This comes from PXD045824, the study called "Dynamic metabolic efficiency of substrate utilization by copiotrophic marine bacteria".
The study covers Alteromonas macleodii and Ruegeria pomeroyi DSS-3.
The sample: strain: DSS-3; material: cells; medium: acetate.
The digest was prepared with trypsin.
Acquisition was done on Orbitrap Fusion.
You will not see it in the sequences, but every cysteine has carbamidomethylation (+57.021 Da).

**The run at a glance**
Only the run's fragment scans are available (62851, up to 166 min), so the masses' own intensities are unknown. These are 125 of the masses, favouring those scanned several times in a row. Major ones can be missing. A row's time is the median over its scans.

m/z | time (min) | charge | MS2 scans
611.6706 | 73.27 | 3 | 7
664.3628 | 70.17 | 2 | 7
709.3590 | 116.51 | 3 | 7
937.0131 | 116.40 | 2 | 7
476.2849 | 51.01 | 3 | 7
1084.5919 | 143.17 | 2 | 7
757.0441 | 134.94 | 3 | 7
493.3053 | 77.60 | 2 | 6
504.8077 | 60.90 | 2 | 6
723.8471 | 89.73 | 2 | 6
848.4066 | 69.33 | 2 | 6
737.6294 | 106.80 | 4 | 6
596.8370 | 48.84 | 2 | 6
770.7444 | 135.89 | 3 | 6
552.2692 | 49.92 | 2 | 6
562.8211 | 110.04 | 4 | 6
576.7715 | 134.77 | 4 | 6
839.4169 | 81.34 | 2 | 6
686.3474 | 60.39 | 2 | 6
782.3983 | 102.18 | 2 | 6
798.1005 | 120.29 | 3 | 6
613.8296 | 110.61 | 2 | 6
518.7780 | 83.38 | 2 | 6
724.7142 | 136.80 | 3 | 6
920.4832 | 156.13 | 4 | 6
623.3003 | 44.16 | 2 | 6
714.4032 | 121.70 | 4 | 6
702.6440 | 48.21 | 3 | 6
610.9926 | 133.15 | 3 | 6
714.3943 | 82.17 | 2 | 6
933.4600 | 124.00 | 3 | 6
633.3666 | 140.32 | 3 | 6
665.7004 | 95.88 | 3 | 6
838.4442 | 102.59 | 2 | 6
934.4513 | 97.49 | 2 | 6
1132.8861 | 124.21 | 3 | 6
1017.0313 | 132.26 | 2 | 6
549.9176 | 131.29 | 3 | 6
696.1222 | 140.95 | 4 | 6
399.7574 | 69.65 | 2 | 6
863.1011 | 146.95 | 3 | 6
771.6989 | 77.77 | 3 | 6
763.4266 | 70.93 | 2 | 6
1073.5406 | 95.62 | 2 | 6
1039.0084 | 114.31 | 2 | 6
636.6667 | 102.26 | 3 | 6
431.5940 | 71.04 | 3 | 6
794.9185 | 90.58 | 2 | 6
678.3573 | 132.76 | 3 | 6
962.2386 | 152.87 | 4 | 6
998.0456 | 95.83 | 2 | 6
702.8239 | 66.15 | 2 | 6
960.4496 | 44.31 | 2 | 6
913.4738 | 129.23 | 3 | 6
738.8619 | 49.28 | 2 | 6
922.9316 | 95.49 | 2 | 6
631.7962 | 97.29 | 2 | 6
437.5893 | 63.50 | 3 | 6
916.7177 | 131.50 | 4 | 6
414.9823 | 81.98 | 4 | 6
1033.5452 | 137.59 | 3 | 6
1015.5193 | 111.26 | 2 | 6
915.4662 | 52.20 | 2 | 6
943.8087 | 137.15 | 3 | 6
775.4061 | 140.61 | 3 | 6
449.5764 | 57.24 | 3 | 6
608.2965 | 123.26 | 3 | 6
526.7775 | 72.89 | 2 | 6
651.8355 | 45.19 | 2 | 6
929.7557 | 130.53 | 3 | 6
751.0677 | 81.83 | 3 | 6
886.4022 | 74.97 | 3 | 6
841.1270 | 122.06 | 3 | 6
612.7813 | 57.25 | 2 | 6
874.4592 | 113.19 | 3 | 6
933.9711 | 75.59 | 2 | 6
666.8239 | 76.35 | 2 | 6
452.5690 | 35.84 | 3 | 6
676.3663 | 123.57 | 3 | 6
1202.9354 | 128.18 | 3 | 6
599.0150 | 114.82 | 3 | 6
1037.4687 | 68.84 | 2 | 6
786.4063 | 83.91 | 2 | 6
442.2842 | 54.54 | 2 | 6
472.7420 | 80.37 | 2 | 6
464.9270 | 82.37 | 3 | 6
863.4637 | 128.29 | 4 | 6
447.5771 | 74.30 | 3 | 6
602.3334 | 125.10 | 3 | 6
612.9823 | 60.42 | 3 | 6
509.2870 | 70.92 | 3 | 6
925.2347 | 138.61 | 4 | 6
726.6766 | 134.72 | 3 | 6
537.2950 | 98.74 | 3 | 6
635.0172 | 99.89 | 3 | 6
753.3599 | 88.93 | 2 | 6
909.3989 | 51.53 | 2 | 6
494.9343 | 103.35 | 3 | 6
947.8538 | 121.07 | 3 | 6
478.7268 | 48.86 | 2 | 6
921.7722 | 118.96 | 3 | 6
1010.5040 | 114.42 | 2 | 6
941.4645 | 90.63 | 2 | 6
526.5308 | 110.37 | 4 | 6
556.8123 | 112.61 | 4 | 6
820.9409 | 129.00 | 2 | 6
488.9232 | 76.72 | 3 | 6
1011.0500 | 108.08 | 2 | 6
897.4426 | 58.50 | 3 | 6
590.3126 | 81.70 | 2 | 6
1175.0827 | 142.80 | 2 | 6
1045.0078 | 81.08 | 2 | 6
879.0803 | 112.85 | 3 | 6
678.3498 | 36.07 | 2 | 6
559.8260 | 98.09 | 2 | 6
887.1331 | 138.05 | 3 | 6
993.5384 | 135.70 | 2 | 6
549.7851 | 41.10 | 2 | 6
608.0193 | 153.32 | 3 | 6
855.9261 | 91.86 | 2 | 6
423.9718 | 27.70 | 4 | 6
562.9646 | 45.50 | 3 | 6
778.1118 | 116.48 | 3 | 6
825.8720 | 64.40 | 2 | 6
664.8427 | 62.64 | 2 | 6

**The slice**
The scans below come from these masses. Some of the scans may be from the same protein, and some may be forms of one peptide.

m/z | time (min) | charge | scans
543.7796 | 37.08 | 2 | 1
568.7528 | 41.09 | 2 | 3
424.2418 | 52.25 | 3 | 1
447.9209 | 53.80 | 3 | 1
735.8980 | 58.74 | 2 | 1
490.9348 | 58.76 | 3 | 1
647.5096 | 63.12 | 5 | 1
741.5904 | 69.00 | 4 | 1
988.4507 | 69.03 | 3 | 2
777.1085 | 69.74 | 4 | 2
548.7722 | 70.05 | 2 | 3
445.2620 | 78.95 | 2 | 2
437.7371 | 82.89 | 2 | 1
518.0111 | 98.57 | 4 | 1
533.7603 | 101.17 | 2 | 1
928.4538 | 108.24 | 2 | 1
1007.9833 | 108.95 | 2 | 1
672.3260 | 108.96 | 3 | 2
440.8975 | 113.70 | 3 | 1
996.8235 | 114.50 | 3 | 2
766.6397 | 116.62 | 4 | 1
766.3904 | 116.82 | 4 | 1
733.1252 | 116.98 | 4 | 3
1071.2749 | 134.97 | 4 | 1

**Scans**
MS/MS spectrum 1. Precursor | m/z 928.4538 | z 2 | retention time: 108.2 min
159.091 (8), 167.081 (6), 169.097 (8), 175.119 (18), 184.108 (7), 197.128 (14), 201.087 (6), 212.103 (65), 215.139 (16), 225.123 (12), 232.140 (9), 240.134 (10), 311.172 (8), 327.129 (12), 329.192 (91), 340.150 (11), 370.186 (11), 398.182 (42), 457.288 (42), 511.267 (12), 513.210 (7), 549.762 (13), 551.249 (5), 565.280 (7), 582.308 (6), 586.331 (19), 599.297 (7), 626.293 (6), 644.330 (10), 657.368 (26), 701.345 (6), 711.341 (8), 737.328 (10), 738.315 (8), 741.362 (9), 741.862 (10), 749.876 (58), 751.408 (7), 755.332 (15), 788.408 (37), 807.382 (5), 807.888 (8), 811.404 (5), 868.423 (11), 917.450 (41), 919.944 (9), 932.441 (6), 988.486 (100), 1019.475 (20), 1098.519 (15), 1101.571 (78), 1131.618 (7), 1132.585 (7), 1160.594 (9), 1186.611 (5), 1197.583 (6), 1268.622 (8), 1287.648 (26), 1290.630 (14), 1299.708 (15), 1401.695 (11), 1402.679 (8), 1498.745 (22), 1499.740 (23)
Hits:
  ELDPNWLAEMAEKPGR [firm]
Source protein: RNA polymerase sigma factor RpoD (rpoD, Q5LSL7)
Ion assignments:
159.091	immonium W
175.119	y1
184.108	PN-CO internal
201.087	AE internal
212.103	PN internal
215.139	a2
225.123	b2-H2O
232.140	y2
327.129	DPN internal
329.192	y3
340.150	b3-H2O
398.182	PNW internal
457.288	y4
511.267	PNWL internal
513.210	DPNW internal
551.249	b5-H2O
586.331	y5
644.330	y11++
657.368	y6
701.345	y12++
711.341	PNWLAE internal
737.328	b6-H2O
738.315	b6-NH3
741.362	y13-NH3++
741.862	y13-NH3++ 13C
749.876	y13++
755.332	b6
788.408	y7
807.382	y14++
807.888	y14++ 13C
868.423	b7
917.450	y8
919.944	prec-NH3++
988.486	y9
1101.571	y10
1287.648	y11
1401.695	y12
1498.745	y13
1499.740	y13 13C

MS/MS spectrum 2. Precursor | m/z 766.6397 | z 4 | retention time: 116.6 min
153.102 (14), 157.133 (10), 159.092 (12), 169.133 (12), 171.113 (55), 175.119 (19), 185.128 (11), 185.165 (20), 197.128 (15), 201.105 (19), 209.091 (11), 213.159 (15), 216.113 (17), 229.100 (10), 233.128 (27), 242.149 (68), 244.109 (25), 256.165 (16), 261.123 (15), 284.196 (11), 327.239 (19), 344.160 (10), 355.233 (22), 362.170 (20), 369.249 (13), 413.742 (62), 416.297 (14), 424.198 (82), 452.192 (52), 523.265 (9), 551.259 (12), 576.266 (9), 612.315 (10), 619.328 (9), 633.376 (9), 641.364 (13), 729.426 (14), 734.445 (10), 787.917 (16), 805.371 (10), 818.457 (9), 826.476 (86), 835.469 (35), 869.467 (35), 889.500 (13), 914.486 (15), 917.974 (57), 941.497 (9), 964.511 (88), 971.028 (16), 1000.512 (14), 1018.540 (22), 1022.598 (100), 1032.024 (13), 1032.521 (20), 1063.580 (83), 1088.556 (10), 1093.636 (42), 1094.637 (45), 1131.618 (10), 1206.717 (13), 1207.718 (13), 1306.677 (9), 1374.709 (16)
Hits:
  LVASAQALDMPMPYTVDQIEAAKEETLK via the M+1 peak [good]
Source protein: Branched-chain-amino-acid aminotransferase (ilvE, Q5LX36)
Ion assignments:
185.165	a2
213.159	b2
284.196	b3
612.315	y16+++
619.328	y5
641.364	b7
787.917	y14++
818.457	y7
869.467	b9
889.500	y8
917.974	y16++
1000.512	b10
1018.540	y9
1032.024	y18++
1032.521	y18++ 13C
1131.618	y10
1374.709	y12

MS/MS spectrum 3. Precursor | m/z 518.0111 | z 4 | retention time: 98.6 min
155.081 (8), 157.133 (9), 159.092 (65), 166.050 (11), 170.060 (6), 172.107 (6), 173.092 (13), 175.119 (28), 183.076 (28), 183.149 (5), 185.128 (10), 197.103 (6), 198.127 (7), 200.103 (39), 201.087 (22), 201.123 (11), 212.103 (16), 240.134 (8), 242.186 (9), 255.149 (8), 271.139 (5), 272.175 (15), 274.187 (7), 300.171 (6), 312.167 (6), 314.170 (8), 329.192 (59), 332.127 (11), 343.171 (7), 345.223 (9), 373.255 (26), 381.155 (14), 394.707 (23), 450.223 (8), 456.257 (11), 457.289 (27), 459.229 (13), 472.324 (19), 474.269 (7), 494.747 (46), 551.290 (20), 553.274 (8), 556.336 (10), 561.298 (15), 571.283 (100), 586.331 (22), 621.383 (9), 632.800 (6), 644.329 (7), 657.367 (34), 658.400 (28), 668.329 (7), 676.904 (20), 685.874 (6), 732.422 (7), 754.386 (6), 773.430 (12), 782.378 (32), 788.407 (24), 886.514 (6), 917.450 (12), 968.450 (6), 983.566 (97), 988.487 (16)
Against scan 1, the neutral mass is about 213.12 Da heavier. The peaks in common include that scan's y3, y4, y5, y6, y7, y8, y9 and y11++. Moved by the same mass: scan 1's b6 to 968.450 (b8 here).
Hits:
  GRELDPNWLAEMAEKPGR [firm]
Source protein: RNA polymerase sigma factor RpoD (rpoD, Q5LSL7)
Ion assignments:
155.081	PG internal
157.133	LA-CO internal
159.092	immonium W
173.092	AE-CO internal
175.119	y1
183.076	AE-H2O internal
185.128	LA internal
197.103	b2-NH3
201.087	AE internal
212.103	PN internal
272.175	WL-CO internal
300.171	WL internal
312.167	y3-NH3
314.170	LAE internal
329.192	y3
332.127	AEM internal
343.171	b3
394.707	y7++
450.223	y8-H2O++
456.257	b4
457.289	y4
459.229	y8++
494.747	y9++
551.290	y10++
553.274	b5-H2O
571.283	b5
586.331	y5
632.800	b11-NH3++
644.329	y11++
657.367	y6
668.329	b6
754.386	a7
782.378	b7
788.407	y7
917.450	y8
968.450	b8
988.487	y9
Probable co-eluting peptide: AQAGLKPIDWVVVR, charge 3, m/z 517.97; its peaks: b2 200.103, b3 271.139, y2 274.187, y3 373.255, y4 472.324, y5 658.400, y6 773.430, y7 886.514, y8 983.566

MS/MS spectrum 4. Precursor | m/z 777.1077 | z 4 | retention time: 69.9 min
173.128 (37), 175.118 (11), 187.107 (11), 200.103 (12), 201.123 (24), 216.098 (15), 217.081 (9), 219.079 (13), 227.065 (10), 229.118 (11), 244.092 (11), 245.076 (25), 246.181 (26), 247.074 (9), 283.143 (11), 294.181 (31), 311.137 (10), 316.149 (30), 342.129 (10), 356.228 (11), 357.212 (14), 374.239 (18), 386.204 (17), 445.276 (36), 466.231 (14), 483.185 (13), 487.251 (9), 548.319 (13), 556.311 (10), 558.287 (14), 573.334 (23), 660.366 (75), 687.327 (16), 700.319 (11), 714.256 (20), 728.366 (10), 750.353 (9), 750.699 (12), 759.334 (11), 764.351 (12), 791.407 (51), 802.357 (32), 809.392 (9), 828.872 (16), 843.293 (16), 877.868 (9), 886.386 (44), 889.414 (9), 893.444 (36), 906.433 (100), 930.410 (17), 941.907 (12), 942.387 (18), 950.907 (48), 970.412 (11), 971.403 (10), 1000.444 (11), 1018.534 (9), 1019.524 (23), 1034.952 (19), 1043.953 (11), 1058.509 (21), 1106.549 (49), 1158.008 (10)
Hits:
  AAKDTAEDQKPEDQEDEVSLDMSQAQVK [firm]
Source protein: RNA polymerase sigma factor RpoD (rpoD, Q5LSL7)
Ion assignments:
173.128	SL-CO internal
187.107	VS internal
200.103	QA internal
201.123	SL internal
216.098	SQ internal
217.081	DT internal
219.079	MS internal
227.065	ED-H2O internal
229.118	EV internal
244.092	DQ internal
245.076	ED internal
246.181	y2
247.074	DM internal
316.149	EVS internal
342.129	PED internal
356.228	y3-H2O
357.212	y3-NH3
374.239	y3
386.204	b4
445.276	y4
487.251	b5
556.311	y5-NH3
558.287	b6
573.334	y5
660.366	y6
687.327	b7
700.319	b13++
714.256	PEDQED internal
764.351	b14++
791.407	y7
802.357	b8
828.872	b15++
877.868	b16-NH3++
886.386	b16++
889.414	y8-NH3
906.433	y8
930.410	b9
941.907	b17-H2O++
942.387	b17-NH3++
950.907	b17++
1000.444	b18++
1019.524	y9
1034.952	b19-H2O++
1043.953	b19++
1058.509	b10
1106.549	y10
1158.008	b21++

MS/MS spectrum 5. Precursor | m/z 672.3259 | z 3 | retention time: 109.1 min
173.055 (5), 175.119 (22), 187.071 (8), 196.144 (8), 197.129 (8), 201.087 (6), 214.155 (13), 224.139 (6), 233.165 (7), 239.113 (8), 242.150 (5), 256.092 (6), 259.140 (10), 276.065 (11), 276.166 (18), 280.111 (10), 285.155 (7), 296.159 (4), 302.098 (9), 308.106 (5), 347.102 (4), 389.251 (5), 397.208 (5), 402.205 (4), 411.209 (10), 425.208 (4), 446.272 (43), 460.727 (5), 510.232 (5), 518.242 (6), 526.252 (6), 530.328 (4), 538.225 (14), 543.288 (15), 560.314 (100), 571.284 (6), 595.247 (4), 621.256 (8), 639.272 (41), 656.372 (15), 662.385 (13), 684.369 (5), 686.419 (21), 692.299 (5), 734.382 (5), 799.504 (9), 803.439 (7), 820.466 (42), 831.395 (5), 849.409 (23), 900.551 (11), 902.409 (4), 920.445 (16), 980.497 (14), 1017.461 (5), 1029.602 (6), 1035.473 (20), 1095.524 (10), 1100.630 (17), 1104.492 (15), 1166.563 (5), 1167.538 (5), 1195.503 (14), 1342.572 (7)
Hits:
  DGEVHTPLADCFLNGITR [firm]
Source protein: Branched-chain-amino-acid aminotransferase (ilvE, Q5LX36)
Ion assignments:
173.055	b2
175.119	y1
187.071	GE internal
239.113	HT internal
259.140	y2-NH3
276.065	DC internal
276.166	y2
280.111	CF-CO internal
285.155	LNG internal
302.098	b3
308.106	CF internal
347.102	ADC internal
389.251	y3
397.208	PLAD internal
425.208	b8++
446.272	y4
460.727	b9++
510.232	a5
518.242	b10++
538.225	b5
543.288	y5-NH3
560.314	y5
621.256	b6-H2O
639.272	b6
656.372	y6-NH3
803.439	y7-NH3
820.466	y7
831.395	b8-H2O
849.409	b8
920.445	b9
980.497	y8
1017.461	b10-H2O
1035.473	b10
1095.524	y9
1166.563	y10
1195.503	b11
1342.572	b12

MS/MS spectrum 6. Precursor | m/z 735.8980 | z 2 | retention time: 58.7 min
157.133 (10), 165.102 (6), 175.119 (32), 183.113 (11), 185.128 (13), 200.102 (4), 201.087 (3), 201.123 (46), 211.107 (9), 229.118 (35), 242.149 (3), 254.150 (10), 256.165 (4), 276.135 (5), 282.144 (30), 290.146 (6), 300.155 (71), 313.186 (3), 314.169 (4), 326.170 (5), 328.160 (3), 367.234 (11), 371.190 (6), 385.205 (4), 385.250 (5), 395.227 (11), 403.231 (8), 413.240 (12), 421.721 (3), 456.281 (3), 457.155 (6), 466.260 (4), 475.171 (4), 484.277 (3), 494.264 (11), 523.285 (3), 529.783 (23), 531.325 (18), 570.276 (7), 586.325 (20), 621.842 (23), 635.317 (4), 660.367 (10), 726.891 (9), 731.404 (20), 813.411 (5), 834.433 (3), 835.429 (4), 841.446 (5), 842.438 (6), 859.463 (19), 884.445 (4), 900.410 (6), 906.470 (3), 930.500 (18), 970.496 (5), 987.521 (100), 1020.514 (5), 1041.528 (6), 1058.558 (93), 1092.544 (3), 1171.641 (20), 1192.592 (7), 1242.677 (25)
Hits:
  EVALAGAQAEKLDR [firm]
Source protein: RNA polymerase sigma factor RpoD (rpoD, Q5LSL7)
Ion assignments:
157.133	AL-CO internal
175.119	y1
185.128	AL internal
200.102	AQ internal
201.087	AE internal
201.123	a2
211.107	b2-H2O
229.118	b2
242.149	LAG internal
256.165	ALA internal
282.144	b3-H2O
290.146	y2
300.155	b3
313.186	ALAG internal
328.160	AGAQ internal
395.227	b4-H2O
403.231	y3
413.240	b4
421.721	y7-NH3++
456.281	a5
484.277	b5
494.264	y9++
523.285	b6-H2O
529.783	y10++
531.325	y4
586.325	y11++
621.842	y12++
660.367	y5
726.891	prec-H2O++
731.404	y6
841.446	y7-H2O
842.438	y7-NH3
859.463	y7
930.500	y8
970.496	y9-NH3
987.521	y9
1041.528	y10-NH3
1058.558	y10
1171.641	y11
1242.677	y12

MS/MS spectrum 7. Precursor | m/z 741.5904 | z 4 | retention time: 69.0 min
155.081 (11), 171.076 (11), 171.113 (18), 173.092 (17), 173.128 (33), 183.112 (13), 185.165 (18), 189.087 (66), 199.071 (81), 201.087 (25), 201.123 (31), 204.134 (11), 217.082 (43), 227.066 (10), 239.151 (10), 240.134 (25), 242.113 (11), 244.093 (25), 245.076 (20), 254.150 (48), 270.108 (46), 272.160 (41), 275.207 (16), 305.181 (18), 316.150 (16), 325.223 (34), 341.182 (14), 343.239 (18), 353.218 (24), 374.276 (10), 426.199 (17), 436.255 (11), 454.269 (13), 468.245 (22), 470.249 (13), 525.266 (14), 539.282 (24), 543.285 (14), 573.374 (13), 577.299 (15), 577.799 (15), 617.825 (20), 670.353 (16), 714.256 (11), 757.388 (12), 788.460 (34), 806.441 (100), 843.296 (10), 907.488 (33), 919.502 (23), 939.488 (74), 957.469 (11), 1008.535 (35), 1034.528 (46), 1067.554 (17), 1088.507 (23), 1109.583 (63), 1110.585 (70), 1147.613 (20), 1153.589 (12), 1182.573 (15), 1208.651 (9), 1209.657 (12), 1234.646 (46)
Hits:
  DTAEDQKPEDQEDEVSLDMSQAQVKK [good]
Source protein: RNA polymerase sigma factor RpoD (rpoD, Q5LSL7)
Ion assignments:
189.087	a2
199.071	b2-H2O
217.082	b2
270.108	b3-H2O
275.207	y2
316.150	EVS internal
374.276	y3
573.374	y5
617.825	y11++
714.256	PEDQED internal
788.460	y7
919.502	y8
1034.528	y9
1088.507	y19++
1147.613	y10
1234.646	y11
Probable co-eluting peptide: IGTVTTTPGIAYTGK, charge 2, m/z 740.40; its peaks: b2 171.113, y2 204.134, b3 272.160, y3 305.181, y4 468.245, y5 539.282, y8 806.441, y9 907.488, y10 1008.535, y11 1109.583, y12 1208.651

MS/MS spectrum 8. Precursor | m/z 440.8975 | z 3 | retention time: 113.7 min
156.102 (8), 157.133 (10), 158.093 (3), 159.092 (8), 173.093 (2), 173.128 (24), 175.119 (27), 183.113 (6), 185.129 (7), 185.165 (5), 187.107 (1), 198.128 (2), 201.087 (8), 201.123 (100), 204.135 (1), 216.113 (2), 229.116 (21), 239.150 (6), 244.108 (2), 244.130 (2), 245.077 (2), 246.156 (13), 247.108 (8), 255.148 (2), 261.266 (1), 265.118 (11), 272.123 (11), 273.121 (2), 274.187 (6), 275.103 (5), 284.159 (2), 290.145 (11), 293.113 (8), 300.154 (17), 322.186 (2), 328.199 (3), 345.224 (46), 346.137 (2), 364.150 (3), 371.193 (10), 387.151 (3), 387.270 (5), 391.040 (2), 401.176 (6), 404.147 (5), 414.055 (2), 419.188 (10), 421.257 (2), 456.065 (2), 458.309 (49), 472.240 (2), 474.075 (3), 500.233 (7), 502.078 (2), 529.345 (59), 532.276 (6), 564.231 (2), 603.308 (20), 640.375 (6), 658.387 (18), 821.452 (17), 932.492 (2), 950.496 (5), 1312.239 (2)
Hits:
  DIAAEYEALVRA [firm]
Source protein: Branched-chain-amino-acid aminotransferase (ilvE, Q5LX36)
Ion assignments:
157.133	IA-CO internal
173.093	AE-CO internal
185.129	IA internal
201.087	AE internal
201.123	a2
229.116	b2
246.156	y2
265.118	EY-CO internal
272.123	AAE internal
275.103	EY-H2O internal
293.113	EY internal
300.154	b3
328.199	y3-NH3
345.224	y3
346.137	AEY-H2O internal
364.150	AEY internal
371.193	b4
458.309	y4
472.240	a5
500.233	b5
529.345	y5
640.375	y6-H2O
658.387	y6
821.452	y7
950.496	y8

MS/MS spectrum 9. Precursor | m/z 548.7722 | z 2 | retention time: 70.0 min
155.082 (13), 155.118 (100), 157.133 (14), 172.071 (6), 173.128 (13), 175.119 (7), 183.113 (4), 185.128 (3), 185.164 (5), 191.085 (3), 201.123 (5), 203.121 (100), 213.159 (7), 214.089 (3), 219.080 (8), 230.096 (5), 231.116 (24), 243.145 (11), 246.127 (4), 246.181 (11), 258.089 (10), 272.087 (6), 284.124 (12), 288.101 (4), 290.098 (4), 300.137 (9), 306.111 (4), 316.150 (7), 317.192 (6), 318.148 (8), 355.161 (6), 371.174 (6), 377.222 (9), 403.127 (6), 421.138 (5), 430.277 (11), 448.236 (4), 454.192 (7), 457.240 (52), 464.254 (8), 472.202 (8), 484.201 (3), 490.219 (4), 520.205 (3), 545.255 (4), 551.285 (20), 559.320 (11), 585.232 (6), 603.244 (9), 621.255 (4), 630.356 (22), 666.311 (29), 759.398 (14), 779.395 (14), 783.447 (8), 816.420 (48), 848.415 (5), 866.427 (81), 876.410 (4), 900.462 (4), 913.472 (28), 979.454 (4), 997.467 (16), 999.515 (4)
Hits:
  VMSIDSSMVK [firm]
Source protein: RNA polymerase sigma factor RpoD (rpoD, Q5LSL7)
Ion assignments:
203.121	a2
231.116	b2
246.181	y2
272.087	DSS-H2O internal
288.101	SSM-H2O internal
290.098	DSS internal
300.137	b3-H2O
306.111	SSM internal
316.150	SID internal
318.148	b3
377.222	y3
421.138	DSSM internal
464.254	y4
551.285	y5
666.311	y6
779.395	y7
848.415	y8-H2O
866.427	y8
979.454	y9-H2O
997.467	y9

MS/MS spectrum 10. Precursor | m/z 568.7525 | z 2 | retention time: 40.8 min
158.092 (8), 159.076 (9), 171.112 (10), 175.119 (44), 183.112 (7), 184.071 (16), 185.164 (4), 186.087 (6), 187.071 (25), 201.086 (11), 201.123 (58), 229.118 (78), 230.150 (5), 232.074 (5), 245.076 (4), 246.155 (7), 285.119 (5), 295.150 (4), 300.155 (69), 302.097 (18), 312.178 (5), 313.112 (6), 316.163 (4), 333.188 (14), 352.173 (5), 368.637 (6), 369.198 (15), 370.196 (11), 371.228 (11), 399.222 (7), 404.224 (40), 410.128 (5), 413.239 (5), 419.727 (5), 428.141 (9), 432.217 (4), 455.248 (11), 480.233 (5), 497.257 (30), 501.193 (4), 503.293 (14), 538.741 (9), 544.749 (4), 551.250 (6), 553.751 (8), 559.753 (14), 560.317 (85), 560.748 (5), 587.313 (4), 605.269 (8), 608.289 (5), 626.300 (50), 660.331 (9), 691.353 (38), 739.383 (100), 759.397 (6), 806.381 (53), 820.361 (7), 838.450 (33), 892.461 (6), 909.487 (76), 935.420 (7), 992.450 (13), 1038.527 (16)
Hits:
  GSGEDMGVASAR [firm]
Source protein: Branched-chain-amino-acid aminotransferase (ilvE, Q5LX36)
Ion assignments:
158.092	y1-NH3
175.119	y1
184.071	b3-H2O
246.155	y2
302.097	GED internal
313.112	b4-H2O
316.163	y3-NH3
333.188	y3
404.224	y4
428.141	b5-H2O
503.293	y5
559.753	prec-H2O++
560.317	y6
691.353	y7
806.381	y8
935.420	y9
992.450	y10

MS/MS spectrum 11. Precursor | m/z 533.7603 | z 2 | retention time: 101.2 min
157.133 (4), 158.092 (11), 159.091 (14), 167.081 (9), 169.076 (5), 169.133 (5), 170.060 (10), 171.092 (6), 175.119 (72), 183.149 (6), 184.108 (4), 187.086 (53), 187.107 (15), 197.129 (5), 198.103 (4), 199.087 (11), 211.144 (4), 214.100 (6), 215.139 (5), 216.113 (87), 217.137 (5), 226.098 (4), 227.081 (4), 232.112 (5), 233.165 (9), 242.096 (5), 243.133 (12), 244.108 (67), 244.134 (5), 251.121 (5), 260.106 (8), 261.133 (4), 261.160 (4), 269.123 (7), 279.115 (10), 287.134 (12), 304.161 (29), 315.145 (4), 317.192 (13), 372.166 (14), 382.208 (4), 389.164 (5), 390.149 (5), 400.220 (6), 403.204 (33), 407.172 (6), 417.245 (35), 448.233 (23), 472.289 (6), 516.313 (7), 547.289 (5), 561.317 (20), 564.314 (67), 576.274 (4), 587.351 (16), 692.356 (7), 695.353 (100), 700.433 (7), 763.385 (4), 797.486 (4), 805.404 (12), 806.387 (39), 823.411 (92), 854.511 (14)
Hits:
  GWQMFIER [firm]
Source protein: RNA polymerase sigma factor RpoD (rpoD, Q5LSL7)
Ion assignments:
158.092	y1-NH3
159.091	immonium W
175.119	y1
215.139	IE-CO internal
216.113	a2
226.098	b2-H2O
232.112	QM-CO internal
233.165	FI-CO internal
243.133	IE internal
244.108	b2
251.121	MF-CO internal
260.106	QM internal
261.160	FI internal
279.115	MF internal
287.134	y2-NH3
304.161	y2
315.145	WQ internal
372.166	b3
400.220	y3-NH3
403.204	y6-H2O++
407.172	QMF internal
417.245	y3
547.289	y4-NH3
564.314	y4
695.353	y5
805.404	y6-H2O
806.387	y6-NH3
823.411	y6
Probable co-eluting peptide: FKNADFDAMLMAAR, charge 3, m/z 534.26; its peaks: y3 317.192, y4 448.233, y5 561.317, b5 576.274, y6 692.356

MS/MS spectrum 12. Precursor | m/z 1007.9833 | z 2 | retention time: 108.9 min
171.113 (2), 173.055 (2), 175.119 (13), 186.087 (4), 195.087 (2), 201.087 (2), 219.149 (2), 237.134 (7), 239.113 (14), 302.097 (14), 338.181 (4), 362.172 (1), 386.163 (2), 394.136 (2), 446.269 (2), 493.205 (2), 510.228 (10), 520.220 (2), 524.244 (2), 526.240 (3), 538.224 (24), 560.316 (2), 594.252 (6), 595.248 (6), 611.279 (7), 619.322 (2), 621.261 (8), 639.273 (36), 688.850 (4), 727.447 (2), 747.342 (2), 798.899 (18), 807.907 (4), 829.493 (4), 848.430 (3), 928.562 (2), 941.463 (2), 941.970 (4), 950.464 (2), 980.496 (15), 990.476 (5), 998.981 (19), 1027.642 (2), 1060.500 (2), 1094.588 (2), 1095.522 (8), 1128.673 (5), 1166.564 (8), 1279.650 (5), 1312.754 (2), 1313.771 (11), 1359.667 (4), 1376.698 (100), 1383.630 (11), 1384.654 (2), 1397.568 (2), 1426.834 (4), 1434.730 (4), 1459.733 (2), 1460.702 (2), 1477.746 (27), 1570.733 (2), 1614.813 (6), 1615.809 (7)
Same neutral mass as scan 5, at another charge and at about the same time. Shared peaks include scan 5's b5, b6, y1, y4, y5, y8, y9 and y10.
Hits:
  DGEVHTPLADCFLNGITR [firm]
Source protein: Branched-chain-amino-acid aminotransferase (ilvE, Q5LX36)
Ion assignments:
171.113	GI internal
173.055	b2
175.119	y1
237.134	VH internal
239.113	HT internal
302.097	b3
338.181	VHT internal
446.269	y4
510.228	a5
520.220	b5-H2O
538.224	b5
560.316	y5
611.279	a6
621.261	b6-H2O
639.273	b6
688.850	y12++
798.899	y14-H2O++
807.907	y14++
848.430	y15-H2O++
941.463	y17-H2O++
941.970	y17-NH3++
950.464	y17++
980.496	y8
998.981	prec-H2O++
1095.522	y9
1166.564	y10
1279.650	y11
1359.667	y12-NH3
1376.698	y12
1459.733	y13-H2O
1460.702	y13-NH3
1477.746	y13
1614.813	y14
1615.809	y14 13C

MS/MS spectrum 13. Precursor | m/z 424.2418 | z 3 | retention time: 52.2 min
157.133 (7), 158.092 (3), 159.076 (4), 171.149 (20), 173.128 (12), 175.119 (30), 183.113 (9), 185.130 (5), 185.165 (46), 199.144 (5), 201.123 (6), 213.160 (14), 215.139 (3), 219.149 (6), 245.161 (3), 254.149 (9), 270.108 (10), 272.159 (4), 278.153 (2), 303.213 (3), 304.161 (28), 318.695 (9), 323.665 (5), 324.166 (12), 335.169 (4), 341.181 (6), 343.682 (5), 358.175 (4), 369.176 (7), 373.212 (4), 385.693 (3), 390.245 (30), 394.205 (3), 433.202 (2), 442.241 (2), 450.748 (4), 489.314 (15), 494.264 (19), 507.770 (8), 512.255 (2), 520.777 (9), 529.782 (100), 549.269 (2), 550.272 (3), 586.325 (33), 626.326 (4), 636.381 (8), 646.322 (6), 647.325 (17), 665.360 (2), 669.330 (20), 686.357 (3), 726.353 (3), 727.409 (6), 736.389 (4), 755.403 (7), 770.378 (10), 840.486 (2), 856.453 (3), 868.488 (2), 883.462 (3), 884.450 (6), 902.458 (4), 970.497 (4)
Hits:
  VLASLTPREER [firm]
Source protein: RNA polymerase sigma factor RpoD (rpoD, Q5LSL7)
Ion assignments:
157.133	LA-CO internal
158.092	y1-NH3
159.076	AS internal
173.128	SL-CO internal
175.119	y1
183.113	SL-H2O internal
185.130	LA internal
185.165	a2
201.123	SL internal
213.160	b2
215.139	LT internal
254.149	LAS-H2O internal
272.159	LAS internal
304.161	y2
335.169	y5-NH3++
343.682	y5++
385.693	y6-NH3++
394.205	y6++
433.202	y3
450.748	y7++
494.264	y8++
520.777	y9-H2O++
529.782	y9++
586.325	y10++
669.330	y5-NH3
686.357	y5
770.378	y6-NH3
883.462	y7-NH3
970.497	y8-NH3

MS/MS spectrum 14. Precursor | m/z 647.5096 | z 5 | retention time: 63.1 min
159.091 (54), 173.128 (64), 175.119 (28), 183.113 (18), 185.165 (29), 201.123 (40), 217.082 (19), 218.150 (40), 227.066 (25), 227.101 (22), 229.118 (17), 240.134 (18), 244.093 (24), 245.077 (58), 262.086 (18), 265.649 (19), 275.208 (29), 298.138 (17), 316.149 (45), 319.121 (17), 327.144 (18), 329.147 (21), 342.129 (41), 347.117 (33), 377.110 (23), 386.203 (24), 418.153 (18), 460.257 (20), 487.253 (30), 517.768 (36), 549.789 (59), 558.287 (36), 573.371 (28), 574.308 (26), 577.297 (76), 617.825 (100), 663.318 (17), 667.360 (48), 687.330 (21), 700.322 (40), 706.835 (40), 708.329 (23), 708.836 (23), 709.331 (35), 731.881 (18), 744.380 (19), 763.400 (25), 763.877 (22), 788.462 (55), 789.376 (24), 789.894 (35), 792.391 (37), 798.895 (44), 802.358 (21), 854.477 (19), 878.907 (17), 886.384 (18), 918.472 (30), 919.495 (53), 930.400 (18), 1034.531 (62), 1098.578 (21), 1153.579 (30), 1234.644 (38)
Against scan 4, the neutral mass is about 128.11 Da heavier. Recurring here: scan 4's b4, b5, b6, b7, b8, b13++ and b16++. Moved by the same mass: scan 4's y6 to 788.462 (y7 here), y8 to 1034.531 (y9 here), y10 to 1234.644 (y11 here).
Hits:
  AAKDTAEDQKPEDQEDEVSLDMSQAQVKK [firm]
Source protein: RNA polymerase sigma factor RpoD (rpoD, Q5LSL7)
Ion assignments:
275.208	y2
298.138	EVS-H2O internal
316.149	EVS internal
342.129	PED internal
386.203	b4
460.257	y8++
487.253	b5
517.768	y9++
558.287	b6
573.371	y5
574.308	y10++
617.825	y11++
667.360	y12++
687.330	b7
700.322	b13++
731.881	y13++
788.462	y7
802.358	b8
886.384	b16++
919.495	y8
1034.531	y9
1234.644	y11

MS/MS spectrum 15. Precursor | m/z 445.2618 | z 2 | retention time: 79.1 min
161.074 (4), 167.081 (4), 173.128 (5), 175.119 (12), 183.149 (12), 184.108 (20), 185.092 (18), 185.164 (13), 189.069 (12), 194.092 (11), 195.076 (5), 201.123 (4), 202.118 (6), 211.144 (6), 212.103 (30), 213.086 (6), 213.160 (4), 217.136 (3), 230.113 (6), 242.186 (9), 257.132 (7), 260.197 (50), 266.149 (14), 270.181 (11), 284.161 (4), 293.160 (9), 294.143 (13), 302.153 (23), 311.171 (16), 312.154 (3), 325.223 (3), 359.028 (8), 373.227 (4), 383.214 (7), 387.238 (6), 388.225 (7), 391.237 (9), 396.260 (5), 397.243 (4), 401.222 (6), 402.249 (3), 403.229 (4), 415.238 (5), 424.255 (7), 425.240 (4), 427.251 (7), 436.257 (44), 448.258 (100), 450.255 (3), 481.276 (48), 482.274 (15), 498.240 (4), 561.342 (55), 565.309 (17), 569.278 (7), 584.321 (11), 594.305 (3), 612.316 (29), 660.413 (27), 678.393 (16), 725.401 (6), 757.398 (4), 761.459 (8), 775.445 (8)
Hits:
  QTVIGMLK [firm]
Source protein: Branched-chain-amino-acid aminotransferase (ilvE, Q5LX36)
Ion assignments:
161.074	GM-CO internal
173.128	TV-CO internal
185.164	VI-CO internal
189.069	GM internal
201.123	TV internal
202.118	a2
212.103	b2-H2O
213.086	b2-NH3
213.160	VI internal
230.113	b2
242.186	y2-H2O
260.197	y2
270.181	VIG internal
302.153	IGM internal
311.171	b3-H2O
312.154	b3-NH3
373.227	y3-H2O
391.237	y3
401.222	VIGM internal
415.238	IGML internal
424.255	b4-H2O
425.240	b4-NH3
436.257	prec-H2O++
448.258	y4
481.276	b5-H2O
561.342	y5
612.316	b6-H2O
660.413	y6
725.401	b7-H2O
761.459	y7
Probable co-eluting peptide: IDQRFPLDQVADAHR, charge 4, m/z 445.98; its peaks: y1 175.119, y3 383.214, y4 498.240, y5 569.278, b6 757.398

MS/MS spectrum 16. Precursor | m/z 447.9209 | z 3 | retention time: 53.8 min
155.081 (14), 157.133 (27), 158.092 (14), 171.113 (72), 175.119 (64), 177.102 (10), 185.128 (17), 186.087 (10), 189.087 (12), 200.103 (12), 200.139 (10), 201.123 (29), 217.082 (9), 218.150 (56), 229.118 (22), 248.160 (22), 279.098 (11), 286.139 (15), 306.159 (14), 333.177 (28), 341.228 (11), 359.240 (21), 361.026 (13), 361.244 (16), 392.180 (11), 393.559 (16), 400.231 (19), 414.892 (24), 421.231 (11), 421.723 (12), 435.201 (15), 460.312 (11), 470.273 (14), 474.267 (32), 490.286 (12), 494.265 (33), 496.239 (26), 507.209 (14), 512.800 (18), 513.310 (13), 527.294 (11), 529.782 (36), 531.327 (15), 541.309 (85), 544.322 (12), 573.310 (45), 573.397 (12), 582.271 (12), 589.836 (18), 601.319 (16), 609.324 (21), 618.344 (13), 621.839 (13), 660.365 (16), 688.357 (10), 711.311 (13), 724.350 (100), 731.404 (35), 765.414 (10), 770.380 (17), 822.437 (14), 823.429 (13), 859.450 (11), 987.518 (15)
Relative to scan 6, this peptide measures about 129.04 Da lighter. Shared peaks include scan 6's y4, y5, y6, y7, y9, y9++, y10++ and y12++. Moved by the same mass: scan 6's b3 to 171.113 (b2 here).
Hits:
  VALAGAQAEKLDR [firm]
Source protein: RNA polymerase sigma factor RpoD (rpoD, Q5LSL7)
Ion assignments:
158.092	y1-NH3
171.113	b2
175.119	y1
200.103	AGA internal
421.231	y7-H2O++
421.723	y7-NH3++
470.273	b10++
494.265	y9++
513.310	y4-H2O
529.782	y10++
531.327	y4
621.839	y12++
660.365	y5
731.404	y6
859.450	y7
987.518	y9

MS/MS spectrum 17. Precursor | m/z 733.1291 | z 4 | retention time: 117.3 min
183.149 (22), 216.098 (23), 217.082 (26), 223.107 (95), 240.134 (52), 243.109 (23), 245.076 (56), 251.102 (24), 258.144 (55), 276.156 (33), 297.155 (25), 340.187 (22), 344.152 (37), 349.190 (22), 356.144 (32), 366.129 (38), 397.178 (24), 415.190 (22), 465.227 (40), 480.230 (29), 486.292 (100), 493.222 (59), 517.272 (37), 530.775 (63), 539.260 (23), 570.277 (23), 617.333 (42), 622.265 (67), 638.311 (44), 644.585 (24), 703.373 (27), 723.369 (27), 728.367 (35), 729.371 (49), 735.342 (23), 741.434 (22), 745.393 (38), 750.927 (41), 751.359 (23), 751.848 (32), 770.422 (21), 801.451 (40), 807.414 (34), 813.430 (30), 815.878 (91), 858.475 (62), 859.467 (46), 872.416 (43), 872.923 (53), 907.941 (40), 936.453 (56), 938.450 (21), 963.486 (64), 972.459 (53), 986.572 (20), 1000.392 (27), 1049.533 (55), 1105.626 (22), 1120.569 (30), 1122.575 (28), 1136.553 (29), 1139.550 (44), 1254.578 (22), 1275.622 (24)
Hits:
  (pyro)-QMLHEIGREPTPEELAEKLQMPLEK [good]
Source protein: RNA polymerase sigma factor RpoD (rpoD, Q5LSL7)
Ion assignments:
258.144	y2-H2O
276.156	y2
340.187	PLE internal
356.144	PEE internal
465.227	a4
486.292	y4
493.222	b4
539.260	b9++
617.333	y5
622.265	b5
638.311	b11++
728.367	y6-NH3
735.342	b6
745.393	y6
751.359	b13++
815.878	b14++
858.475	y7
872.416	b15++
872.923	b15++ 13C
907.941	b16++
972.459	b17++
986.572	y8
1275.622	b11

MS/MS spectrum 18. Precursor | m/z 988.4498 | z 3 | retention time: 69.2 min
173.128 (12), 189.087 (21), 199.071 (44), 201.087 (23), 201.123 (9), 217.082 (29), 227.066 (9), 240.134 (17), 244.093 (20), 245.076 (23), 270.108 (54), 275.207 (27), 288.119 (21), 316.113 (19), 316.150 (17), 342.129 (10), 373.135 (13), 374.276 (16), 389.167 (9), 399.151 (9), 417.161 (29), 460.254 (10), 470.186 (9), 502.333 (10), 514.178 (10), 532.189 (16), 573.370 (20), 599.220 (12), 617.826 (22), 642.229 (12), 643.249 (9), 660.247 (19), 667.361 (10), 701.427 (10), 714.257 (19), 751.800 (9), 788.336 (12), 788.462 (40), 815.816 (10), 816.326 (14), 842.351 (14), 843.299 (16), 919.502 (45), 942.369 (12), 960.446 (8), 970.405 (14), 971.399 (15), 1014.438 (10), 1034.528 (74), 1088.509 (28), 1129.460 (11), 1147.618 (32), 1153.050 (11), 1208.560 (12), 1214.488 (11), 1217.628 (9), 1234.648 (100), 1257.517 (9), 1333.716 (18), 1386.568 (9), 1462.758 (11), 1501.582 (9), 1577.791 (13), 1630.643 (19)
Same neutral mass as scan 7, in a different charge state and at about the same time. The peaks in common include that scan's y5, y7, y8, y9, y10, y11, y11++ and y19++.
Hits:
  DTAEDQKPEDQEDEVSLDMSQAQVKK [firm]
Source protein: RNA polymerase sigma factor RpoD (rpoD, Q5LSL7)
Ion assignments:
173.128	SL-CO internal
189.087	a2
199.071	b2-H2O
201.087	AE internal
201.123	SL internal
217.082	b2
227.066	ED-H2O internal
244.093	DQ internal
245.076	ED internal
270.108	b3-H2O
275.207	y2
288.119	b3
316.113	AED internal
316.150	EVS internal
342.129	PED internal
373.135	EDQ internal
374.276	y3
389.167	a4
399.151	b4-H2O
417.161	b4
460.254	y8++
470.186	PEDQ internal
502.333	y4
514.178	b5-H2O
532.189	b5
573.370	y5
617.826	y11++
642.229	b6-H2O
660.247	b6
667.361	y12++
701.427	y6
714.257	PEDQED internal
788.336	b7
788.462	y7
815.816	b14++
919.502	y8
1014.438	b9
1034.528	y9
1088.509	y19++
1129.460	b10
1147.618	y10
1217.628	y11-NH3
1234.648	y11
1257.517	b11
1333.716	y12
1386.568	b12
1462.758	y13
1501.582	b13
1577.791	y14
1630.643	b14

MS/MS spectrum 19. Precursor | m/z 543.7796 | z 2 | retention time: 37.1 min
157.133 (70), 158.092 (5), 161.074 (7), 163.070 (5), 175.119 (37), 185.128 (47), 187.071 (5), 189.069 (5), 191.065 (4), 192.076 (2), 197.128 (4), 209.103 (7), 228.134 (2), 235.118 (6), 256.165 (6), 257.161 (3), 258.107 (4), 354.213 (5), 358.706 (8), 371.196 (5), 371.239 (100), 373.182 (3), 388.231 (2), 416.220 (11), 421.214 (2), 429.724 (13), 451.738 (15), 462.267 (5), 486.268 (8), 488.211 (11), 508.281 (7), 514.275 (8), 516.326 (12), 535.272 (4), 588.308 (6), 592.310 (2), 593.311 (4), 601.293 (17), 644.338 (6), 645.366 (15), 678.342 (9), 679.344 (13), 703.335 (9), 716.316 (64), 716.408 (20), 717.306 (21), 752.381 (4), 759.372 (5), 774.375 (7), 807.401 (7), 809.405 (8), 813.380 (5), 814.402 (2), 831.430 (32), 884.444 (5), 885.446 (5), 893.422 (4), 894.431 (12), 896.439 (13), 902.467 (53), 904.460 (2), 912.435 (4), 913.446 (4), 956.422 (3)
Hits:
  LDRTDDPVR [firm]
Source protein: RNA polymerase sigma factor RpoD (rpoD, Q5LSL7)
Ion assignments:
158.092	y1-NH3
175.119	y1
257.161	y2-NH3
354.213	y3-NH3
371.239	y3
373.182	DRT internal
421.214	y7-NH3++
429.724	y7++
486.268	b4
488.211	DRTD internal
535.272	prec-NH3++
601.293	b5
716.316	b6
813.380	b7
884.444	a8
885.446	a8 13C
894.431	b8-H2O
912.435	b8
913.446	b8 13C
Probable co-eluting peptide: ALADAENVRK, charge 2, m/z 543.80; its peaks: b2 185.128, b3 256.165, y4 516.326, y5 645.366, y6 716.408, y7 831.430, y8 902.467

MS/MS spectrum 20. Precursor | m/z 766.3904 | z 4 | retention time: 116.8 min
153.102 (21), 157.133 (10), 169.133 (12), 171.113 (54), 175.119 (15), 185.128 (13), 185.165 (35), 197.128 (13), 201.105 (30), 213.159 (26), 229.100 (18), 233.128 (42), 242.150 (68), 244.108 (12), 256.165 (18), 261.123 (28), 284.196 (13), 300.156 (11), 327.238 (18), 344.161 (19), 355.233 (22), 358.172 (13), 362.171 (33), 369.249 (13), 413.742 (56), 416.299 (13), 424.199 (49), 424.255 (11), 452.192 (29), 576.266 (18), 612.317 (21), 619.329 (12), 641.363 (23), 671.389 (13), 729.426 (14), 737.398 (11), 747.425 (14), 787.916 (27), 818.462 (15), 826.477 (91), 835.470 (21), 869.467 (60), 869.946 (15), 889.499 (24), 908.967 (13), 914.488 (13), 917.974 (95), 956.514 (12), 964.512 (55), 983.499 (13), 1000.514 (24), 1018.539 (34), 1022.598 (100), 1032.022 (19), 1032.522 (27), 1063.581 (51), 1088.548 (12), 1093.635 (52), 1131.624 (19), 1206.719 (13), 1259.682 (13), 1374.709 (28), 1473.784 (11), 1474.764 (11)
Hits:
  LVASAQALDMPMPYTVDQIEAAKEETLK [firm]
Source protein: Branched-chain-amino-acid aminotransferase (ilvE, Q5LX36)
Ion assignments:
185.165	a2
213.159	b2
284.196	b3
300.156	ALD internal
344.161	PYT-H2O internal
358.172	ASAQ internal
362.171	PYT internal
424.255	b5-H2O
576.266	PYTVD internal
612.317	y16+++
619.329	y5
641.363	b7
737.398	y13++
747.425	y6
787.916	y14++
818.462	y7
869.467	b9
889.499	y8
908.967	y16-H2O++
917.974	y16++
983.499	y17++
1000.514	b10
1018.539	y9
1032.022	y18++
1032.522	y18++ 13C
1131.624	y10
1259.682	y11
1374.709	y12
1473.784	y13
Probable co-eluting peptide: VAALLSGDVDFIAPVPPTDLKR, charge 3, m/z 765.43; its peaks: b2 171.113, y1 175.119, b3 242.150, b4 355.233, y3 416.299, y6 729.426, y7 826.477, y9 1022.598, y10 1093.635, y11 1206.719

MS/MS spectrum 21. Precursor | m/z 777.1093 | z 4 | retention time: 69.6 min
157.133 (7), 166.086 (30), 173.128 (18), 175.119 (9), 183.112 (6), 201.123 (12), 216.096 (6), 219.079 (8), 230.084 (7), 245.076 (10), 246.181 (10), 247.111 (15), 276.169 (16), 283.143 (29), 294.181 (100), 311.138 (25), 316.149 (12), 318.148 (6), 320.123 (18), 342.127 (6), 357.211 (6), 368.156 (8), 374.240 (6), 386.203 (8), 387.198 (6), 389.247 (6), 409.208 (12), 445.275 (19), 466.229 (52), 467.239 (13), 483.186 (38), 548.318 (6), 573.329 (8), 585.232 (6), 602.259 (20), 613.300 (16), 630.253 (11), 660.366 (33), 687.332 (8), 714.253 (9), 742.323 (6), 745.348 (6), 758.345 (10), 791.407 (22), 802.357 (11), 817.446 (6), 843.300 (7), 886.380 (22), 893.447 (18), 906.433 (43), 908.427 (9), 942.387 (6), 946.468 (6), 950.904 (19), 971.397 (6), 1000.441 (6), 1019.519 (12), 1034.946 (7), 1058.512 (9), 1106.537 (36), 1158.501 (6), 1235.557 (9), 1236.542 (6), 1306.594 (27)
Same precursor as scan 4 and at about the same time. Shared peaks include that scan's y3, y4, y5, y6, y7, y8, y9 and y10.
Hits:
  AAKDTAEDQKPEDQEDEVSLDMSQAQVK [firm]
Source protein: RNA polymerase sigma factor RpoD (rpoD, Q5LSL7)
Ion assignments:
246.181	y2
316.149	EVS internal
342.127	PED internal
357.211	y3-NH3
374.240	y3
386.203	b4
387.198	y7-H2O++
445.275	y4
573.329	y5
660.366	y6
687.332	b7
714.253	PEDQED internal
791.407	y7
802.357	b8
886.380	b16++
906.433	y8
942.387	b17-NH3++
950.904	b17++
1000.441	b18++
1019.519	y9
1034.946	b19-H2O++
1058.512	b10
1106.537	y10

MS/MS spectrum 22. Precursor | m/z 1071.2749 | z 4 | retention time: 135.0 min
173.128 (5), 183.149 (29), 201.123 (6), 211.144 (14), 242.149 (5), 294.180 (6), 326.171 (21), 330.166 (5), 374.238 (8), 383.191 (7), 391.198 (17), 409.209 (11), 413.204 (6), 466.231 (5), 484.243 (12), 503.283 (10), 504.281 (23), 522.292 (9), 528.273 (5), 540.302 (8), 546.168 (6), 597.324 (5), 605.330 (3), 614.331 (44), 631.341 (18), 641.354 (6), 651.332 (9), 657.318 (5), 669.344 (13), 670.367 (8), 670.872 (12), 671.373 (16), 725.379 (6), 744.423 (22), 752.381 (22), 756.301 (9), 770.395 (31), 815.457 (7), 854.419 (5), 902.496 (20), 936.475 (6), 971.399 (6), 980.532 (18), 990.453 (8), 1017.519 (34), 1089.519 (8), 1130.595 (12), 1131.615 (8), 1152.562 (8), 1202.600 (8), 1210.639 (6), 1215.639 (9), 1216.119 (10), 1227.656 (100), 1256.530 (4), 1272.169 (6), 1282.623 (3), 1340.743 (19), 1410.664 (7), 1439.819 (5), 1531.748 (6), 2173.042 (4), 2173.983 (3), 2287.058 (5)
Hits:
  EPISLETPIGDEEDSQLGDFIEDKNAVLPLDSAIQENLK [good]
Source protein: RNA polymerase sigma factor RpoD (rpoD, Q5LSL7)
Ion assignments:
173.128	IS-CO internal
183.149	PI-CO internal
201.123	IS internal
211.144	PI internal
242.149	QL internal
326.171	PLD internal
330.166	SLE internal
374.238	y3
383.191	PIGD internal
409.209	b4-H2O
413.204	PLDS internal
503.283	y4
522.292	b5-H2O
540.302	b5
597.324	PLDSAI internal
605.330	y11-H2O++
614.331	y11++
631.341	y5
651.332	b6-H2O
669.344	b6
670.872	y12++
671.373	y12++ 13C
744.423	y6
752.381	b7-H2O
770.395	b7
815.457	y7
902.496	y8
980.532	b9
1017.519	y9
1130.595	y10
1152.562	b11
1210.639	y11-NH3
1227.656	y11
1340.743	y12
1410.664	b13
1439.819	y13

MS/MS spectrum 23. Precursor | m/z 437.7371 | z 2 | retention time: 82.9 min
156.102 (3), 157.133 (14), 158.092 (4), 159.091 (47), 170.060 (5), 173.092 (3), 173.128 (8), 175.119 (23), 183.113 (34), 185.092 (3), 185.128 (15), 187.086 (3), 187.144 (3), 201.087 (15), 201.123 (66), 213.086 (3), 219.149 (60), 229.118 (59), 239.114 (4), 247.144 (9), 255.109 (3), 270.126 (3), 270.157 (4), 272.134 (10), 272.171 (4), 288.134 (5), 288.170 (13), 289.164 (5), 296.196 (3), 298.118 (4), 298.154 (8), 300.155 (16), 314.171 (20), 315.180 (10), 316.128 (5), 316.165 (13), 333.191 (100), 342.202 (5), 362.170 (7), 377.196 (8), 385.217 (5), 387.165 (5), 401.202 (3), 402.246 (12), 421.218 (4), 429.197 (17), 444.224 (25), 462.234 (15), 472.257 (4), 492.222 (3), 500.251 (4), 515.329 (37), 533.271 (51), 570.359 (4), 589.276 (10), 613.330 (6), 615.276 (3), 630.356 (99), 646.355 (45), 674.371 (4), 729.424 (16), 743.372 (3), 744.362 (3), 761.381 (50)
Hits:
  LDIAEWK [firm]
Source protein: Branched-chain-amino-acid aminotransferase (ilvE, Q5LX36)
Ion assignments:
157.133	IA-CO internal
159.091	immonium W
173.092	AE-CO internal
185.128	IA internal
201.087	AE internal
201.123	a2
229.118	b2
288.134	EW-CO internal
298.118	EW-H2O internal
300.155	DIA internal
314.171	IAE internal
315.180	y2-H2O
316.128	EW internal
316.165	y2-NH3
333.191	y2
342.202	b3
387.165	AEW internal
429.197	DIAE internal
444.224	y3-H2O
462.234	y3
500.251	IAEW internal
533.271	y4
646.355	y5
743.372	y6-H2O
744.362	y6-NH3
761.381	y6

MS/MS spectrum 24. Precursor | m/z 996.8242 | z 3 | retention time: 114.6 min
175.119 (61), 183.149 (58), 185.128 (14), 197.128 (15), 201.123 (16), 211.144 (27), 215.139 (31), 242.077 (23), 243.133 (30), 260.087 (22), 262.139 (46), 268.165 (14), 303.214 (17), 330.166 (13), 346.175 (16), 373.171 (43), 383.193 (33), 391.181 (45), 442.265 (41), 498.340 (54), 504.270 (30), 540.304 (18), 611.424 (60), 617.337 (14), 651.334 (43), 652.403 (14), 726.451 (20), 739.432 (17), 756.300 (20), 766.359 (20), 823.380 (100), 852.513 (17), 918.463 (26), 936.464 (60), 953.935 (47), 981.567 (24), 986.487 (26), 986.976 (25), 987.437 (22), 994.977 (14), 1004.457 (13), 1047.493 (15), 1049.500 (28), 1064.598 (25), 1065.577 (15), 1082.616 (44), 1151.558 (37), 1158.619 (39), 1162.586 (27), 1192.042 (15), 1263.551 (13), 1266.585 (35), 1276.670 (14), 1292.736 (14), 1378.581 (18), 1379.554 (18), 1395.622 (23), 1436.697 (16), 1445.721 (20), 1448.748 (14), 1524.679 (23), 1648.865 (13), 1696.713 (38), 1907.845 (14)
Hits:
  IAKEPISLETPIGDEEDSQLGDFIEDK [firm]
Source protein: RNA polymerase sigma factor RpoD (rpoD, Q5LSL7)
Ion assignments:
183.149	PI-CO internal
185.128	b2
201.123	IS internal
211.144	PI internal
215.139	LE-CO internal
243.133	LE internal
262.139	y2
268.165	PIG internal
330.166	SLE internal
373.171	y3-H2O
383.193	PIGD internal
391.181	y3
442.265	b4
504.270	y4
540.304	PISLE internal
651.334	y5
652.403	b6
739.432	b7
766.359	y6
823.380	y7
852.513	b8
918.463	y8-H2O
936.464	y8
953.935	y17++
981.567	b9
1004.457	y18++
1047.493	y9-NH3
1064.598	b10-H2O
1065.577	b10-NH3
1082.616	b10
1151.558	y10
1266.585	y11
1292.736	b12
1378.581	y12-NH3
1395.622	y12
1524.679	y13
1696.713	y15

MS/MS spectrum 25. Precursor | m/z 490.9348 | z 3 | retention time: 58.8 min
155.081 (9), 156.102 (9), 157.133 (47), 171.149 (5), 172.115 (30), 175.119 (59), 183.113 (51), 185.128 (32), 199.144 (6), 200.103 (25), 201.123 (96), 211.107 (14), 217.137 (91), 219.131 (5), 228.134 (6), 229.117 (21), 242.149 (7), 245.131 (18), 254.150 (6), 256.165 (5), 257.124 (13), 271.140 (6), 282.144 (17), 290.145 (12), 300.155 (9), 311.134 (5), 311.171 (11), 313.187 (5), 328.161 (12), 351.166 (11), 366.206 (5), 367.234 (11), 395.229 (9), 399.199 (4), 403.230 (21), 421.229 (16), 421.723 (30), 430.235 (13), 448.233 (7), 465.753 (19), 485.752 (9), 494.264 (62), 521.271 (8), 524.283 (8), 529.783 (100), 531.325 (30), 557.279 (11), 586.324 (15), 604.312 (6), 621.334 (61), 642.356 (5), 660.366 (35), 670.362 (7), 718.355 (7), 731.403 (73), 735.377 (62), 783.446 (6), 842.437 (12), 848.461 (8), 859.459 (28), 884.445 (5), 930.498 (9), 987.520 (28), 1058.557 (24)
Same neutral mass as scan 6, at another charge and at about the same time. The peaks in common include scan 6's y6, y7, y8, y9, y9++, y10, y10++ and y11++.
Hits:
  EVALAGAQAEKLDR [firm]
Source protein: RNA polymerase sigma factor RpoD (rpoD, Q5LSL7)
Ion assignments:
157.133	AL-CO internal
175.119	y1
185.128	AL internal
200.103	AQ internal
201.123	a2
211.107	b2-H2O
229.117	b2
242.149	LAG internal
256.165	ALA internal
257.124	GAQ internal
271.140	AQA internal
282.144	b3-H2O
290.145	y2
300.155	b3
313.187	ALAG internal
328.161	AGAQ internal
366.206	y6++
395.229	b4-H2O
403.230	y3
421.229	y7-H2O++
421.723	y7-NH3++
430.235	y7++
465.753	y8++
485.752	y9-NH3++
494.264	y9++
521.271	y10-NH3++
529.783	y10++
531.325	y4
586.324	y11++
642.356	y5-H2O
660.366	y5
731.403	y6
842.437	y7-NH3
859.459	y7
930.498	y8
987.520	y9
1058.557	y10
Probable co-eluting peptide: MINPSYVR, charge 2, m/z 490.25; its peaks: b2 245.131, y4 524.283, y5 621.334, y6 735.377, y7 848.461

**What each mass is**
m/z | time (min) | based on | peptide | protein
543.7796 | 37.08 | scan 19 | LDRTDDPVR | rpoD
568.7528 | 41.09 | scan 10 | GSGEDMGVASAR | ilvE
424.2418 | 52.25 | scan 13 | VLASLTPREER | rpoD
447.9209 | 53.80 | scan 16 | VALAGAQAEKLDR | rpoD
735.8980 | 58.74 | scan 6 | EVALAGAQAEKLDR | rpoD
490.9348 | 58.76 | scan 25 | EVALAGAQAEKLDR | rpoD
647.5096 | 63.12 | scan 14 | AAKDTAEDQKPEDQEDEVSLDMSQAQVKK | rpoD
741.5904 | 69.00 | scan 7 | DTAEDQKPEDQEDEVSLDMSQAQVKK | rpoD
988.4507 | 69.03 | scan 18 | DTAEDQKPEDQEDEVSLDMSQAQVKK | rpoD
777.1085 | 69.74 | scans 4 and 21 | AAKDTAEDQKPEDQEDEVSLDMSQAQVK | rpoD
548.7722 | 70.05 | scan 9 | VMSIDSSMVK | rpoD
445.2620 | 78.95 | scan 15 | QTVIGMLK | ilvE
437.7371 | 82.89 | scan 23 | LDIAEWK | ilvE
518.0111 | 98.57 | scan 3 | GRELDPNWLAEMAEKPGR | rpoD
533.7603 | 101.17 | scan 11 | GWQMFIER | rpoD
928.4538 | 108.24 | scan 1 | ELDPNWLAEMAEKPGR | rpoD
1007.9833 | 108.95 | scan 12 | DGEVHTPLADCFLNGITR | ilvE
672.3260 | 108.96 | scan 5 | DGEVHTPLADCFLNGITR | ilvE
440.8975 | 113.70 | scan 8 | DIAAEYEALVRA | ilvE
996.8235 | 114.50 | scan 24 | IAKEPISLETPIGDEEDSQLGDFIEDK | rpoD
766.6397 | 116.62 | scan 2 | LVASAQALDMPMPYTVDQIEAAKEETLK via the M+1 peak | ilvE
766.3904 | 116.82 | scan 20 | LVASAQALDMPMPYTVDQIEAAKEETLK | ilvE
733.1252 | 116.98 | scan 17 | (pyro)-QMLHEIGREPTPEELAEKLQMPLEK | rpoD
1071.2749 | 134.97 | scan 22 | EPISLETPIGDEEDSQLGDFIEDKNAVLPLDSAIQENLK | rpoD

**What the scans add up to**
- Scans 1, 3, 4, 6, 7, 9, 11, 13, 14, 16, 17, 18, 19, 21, 22, 24 and 25: 14 peptides of RNA polymerase sigma factor RpoD (rpoD, Q5LSL7). These scans cover residues 2-30, 99-118, 327-336, 354-379, 516-540, 547-588 and 594-604 of its 660 residues.
- Scans 2, 5, 8, 10, 12, 15, 20 and 23: 6 peptides of Branched-chain-amino-acid aminotransferase (ilvE, Q5LX36). These scans cover residues 59-86, 102-113, 139-145, 202-227 and 277-288 of its 288 residues.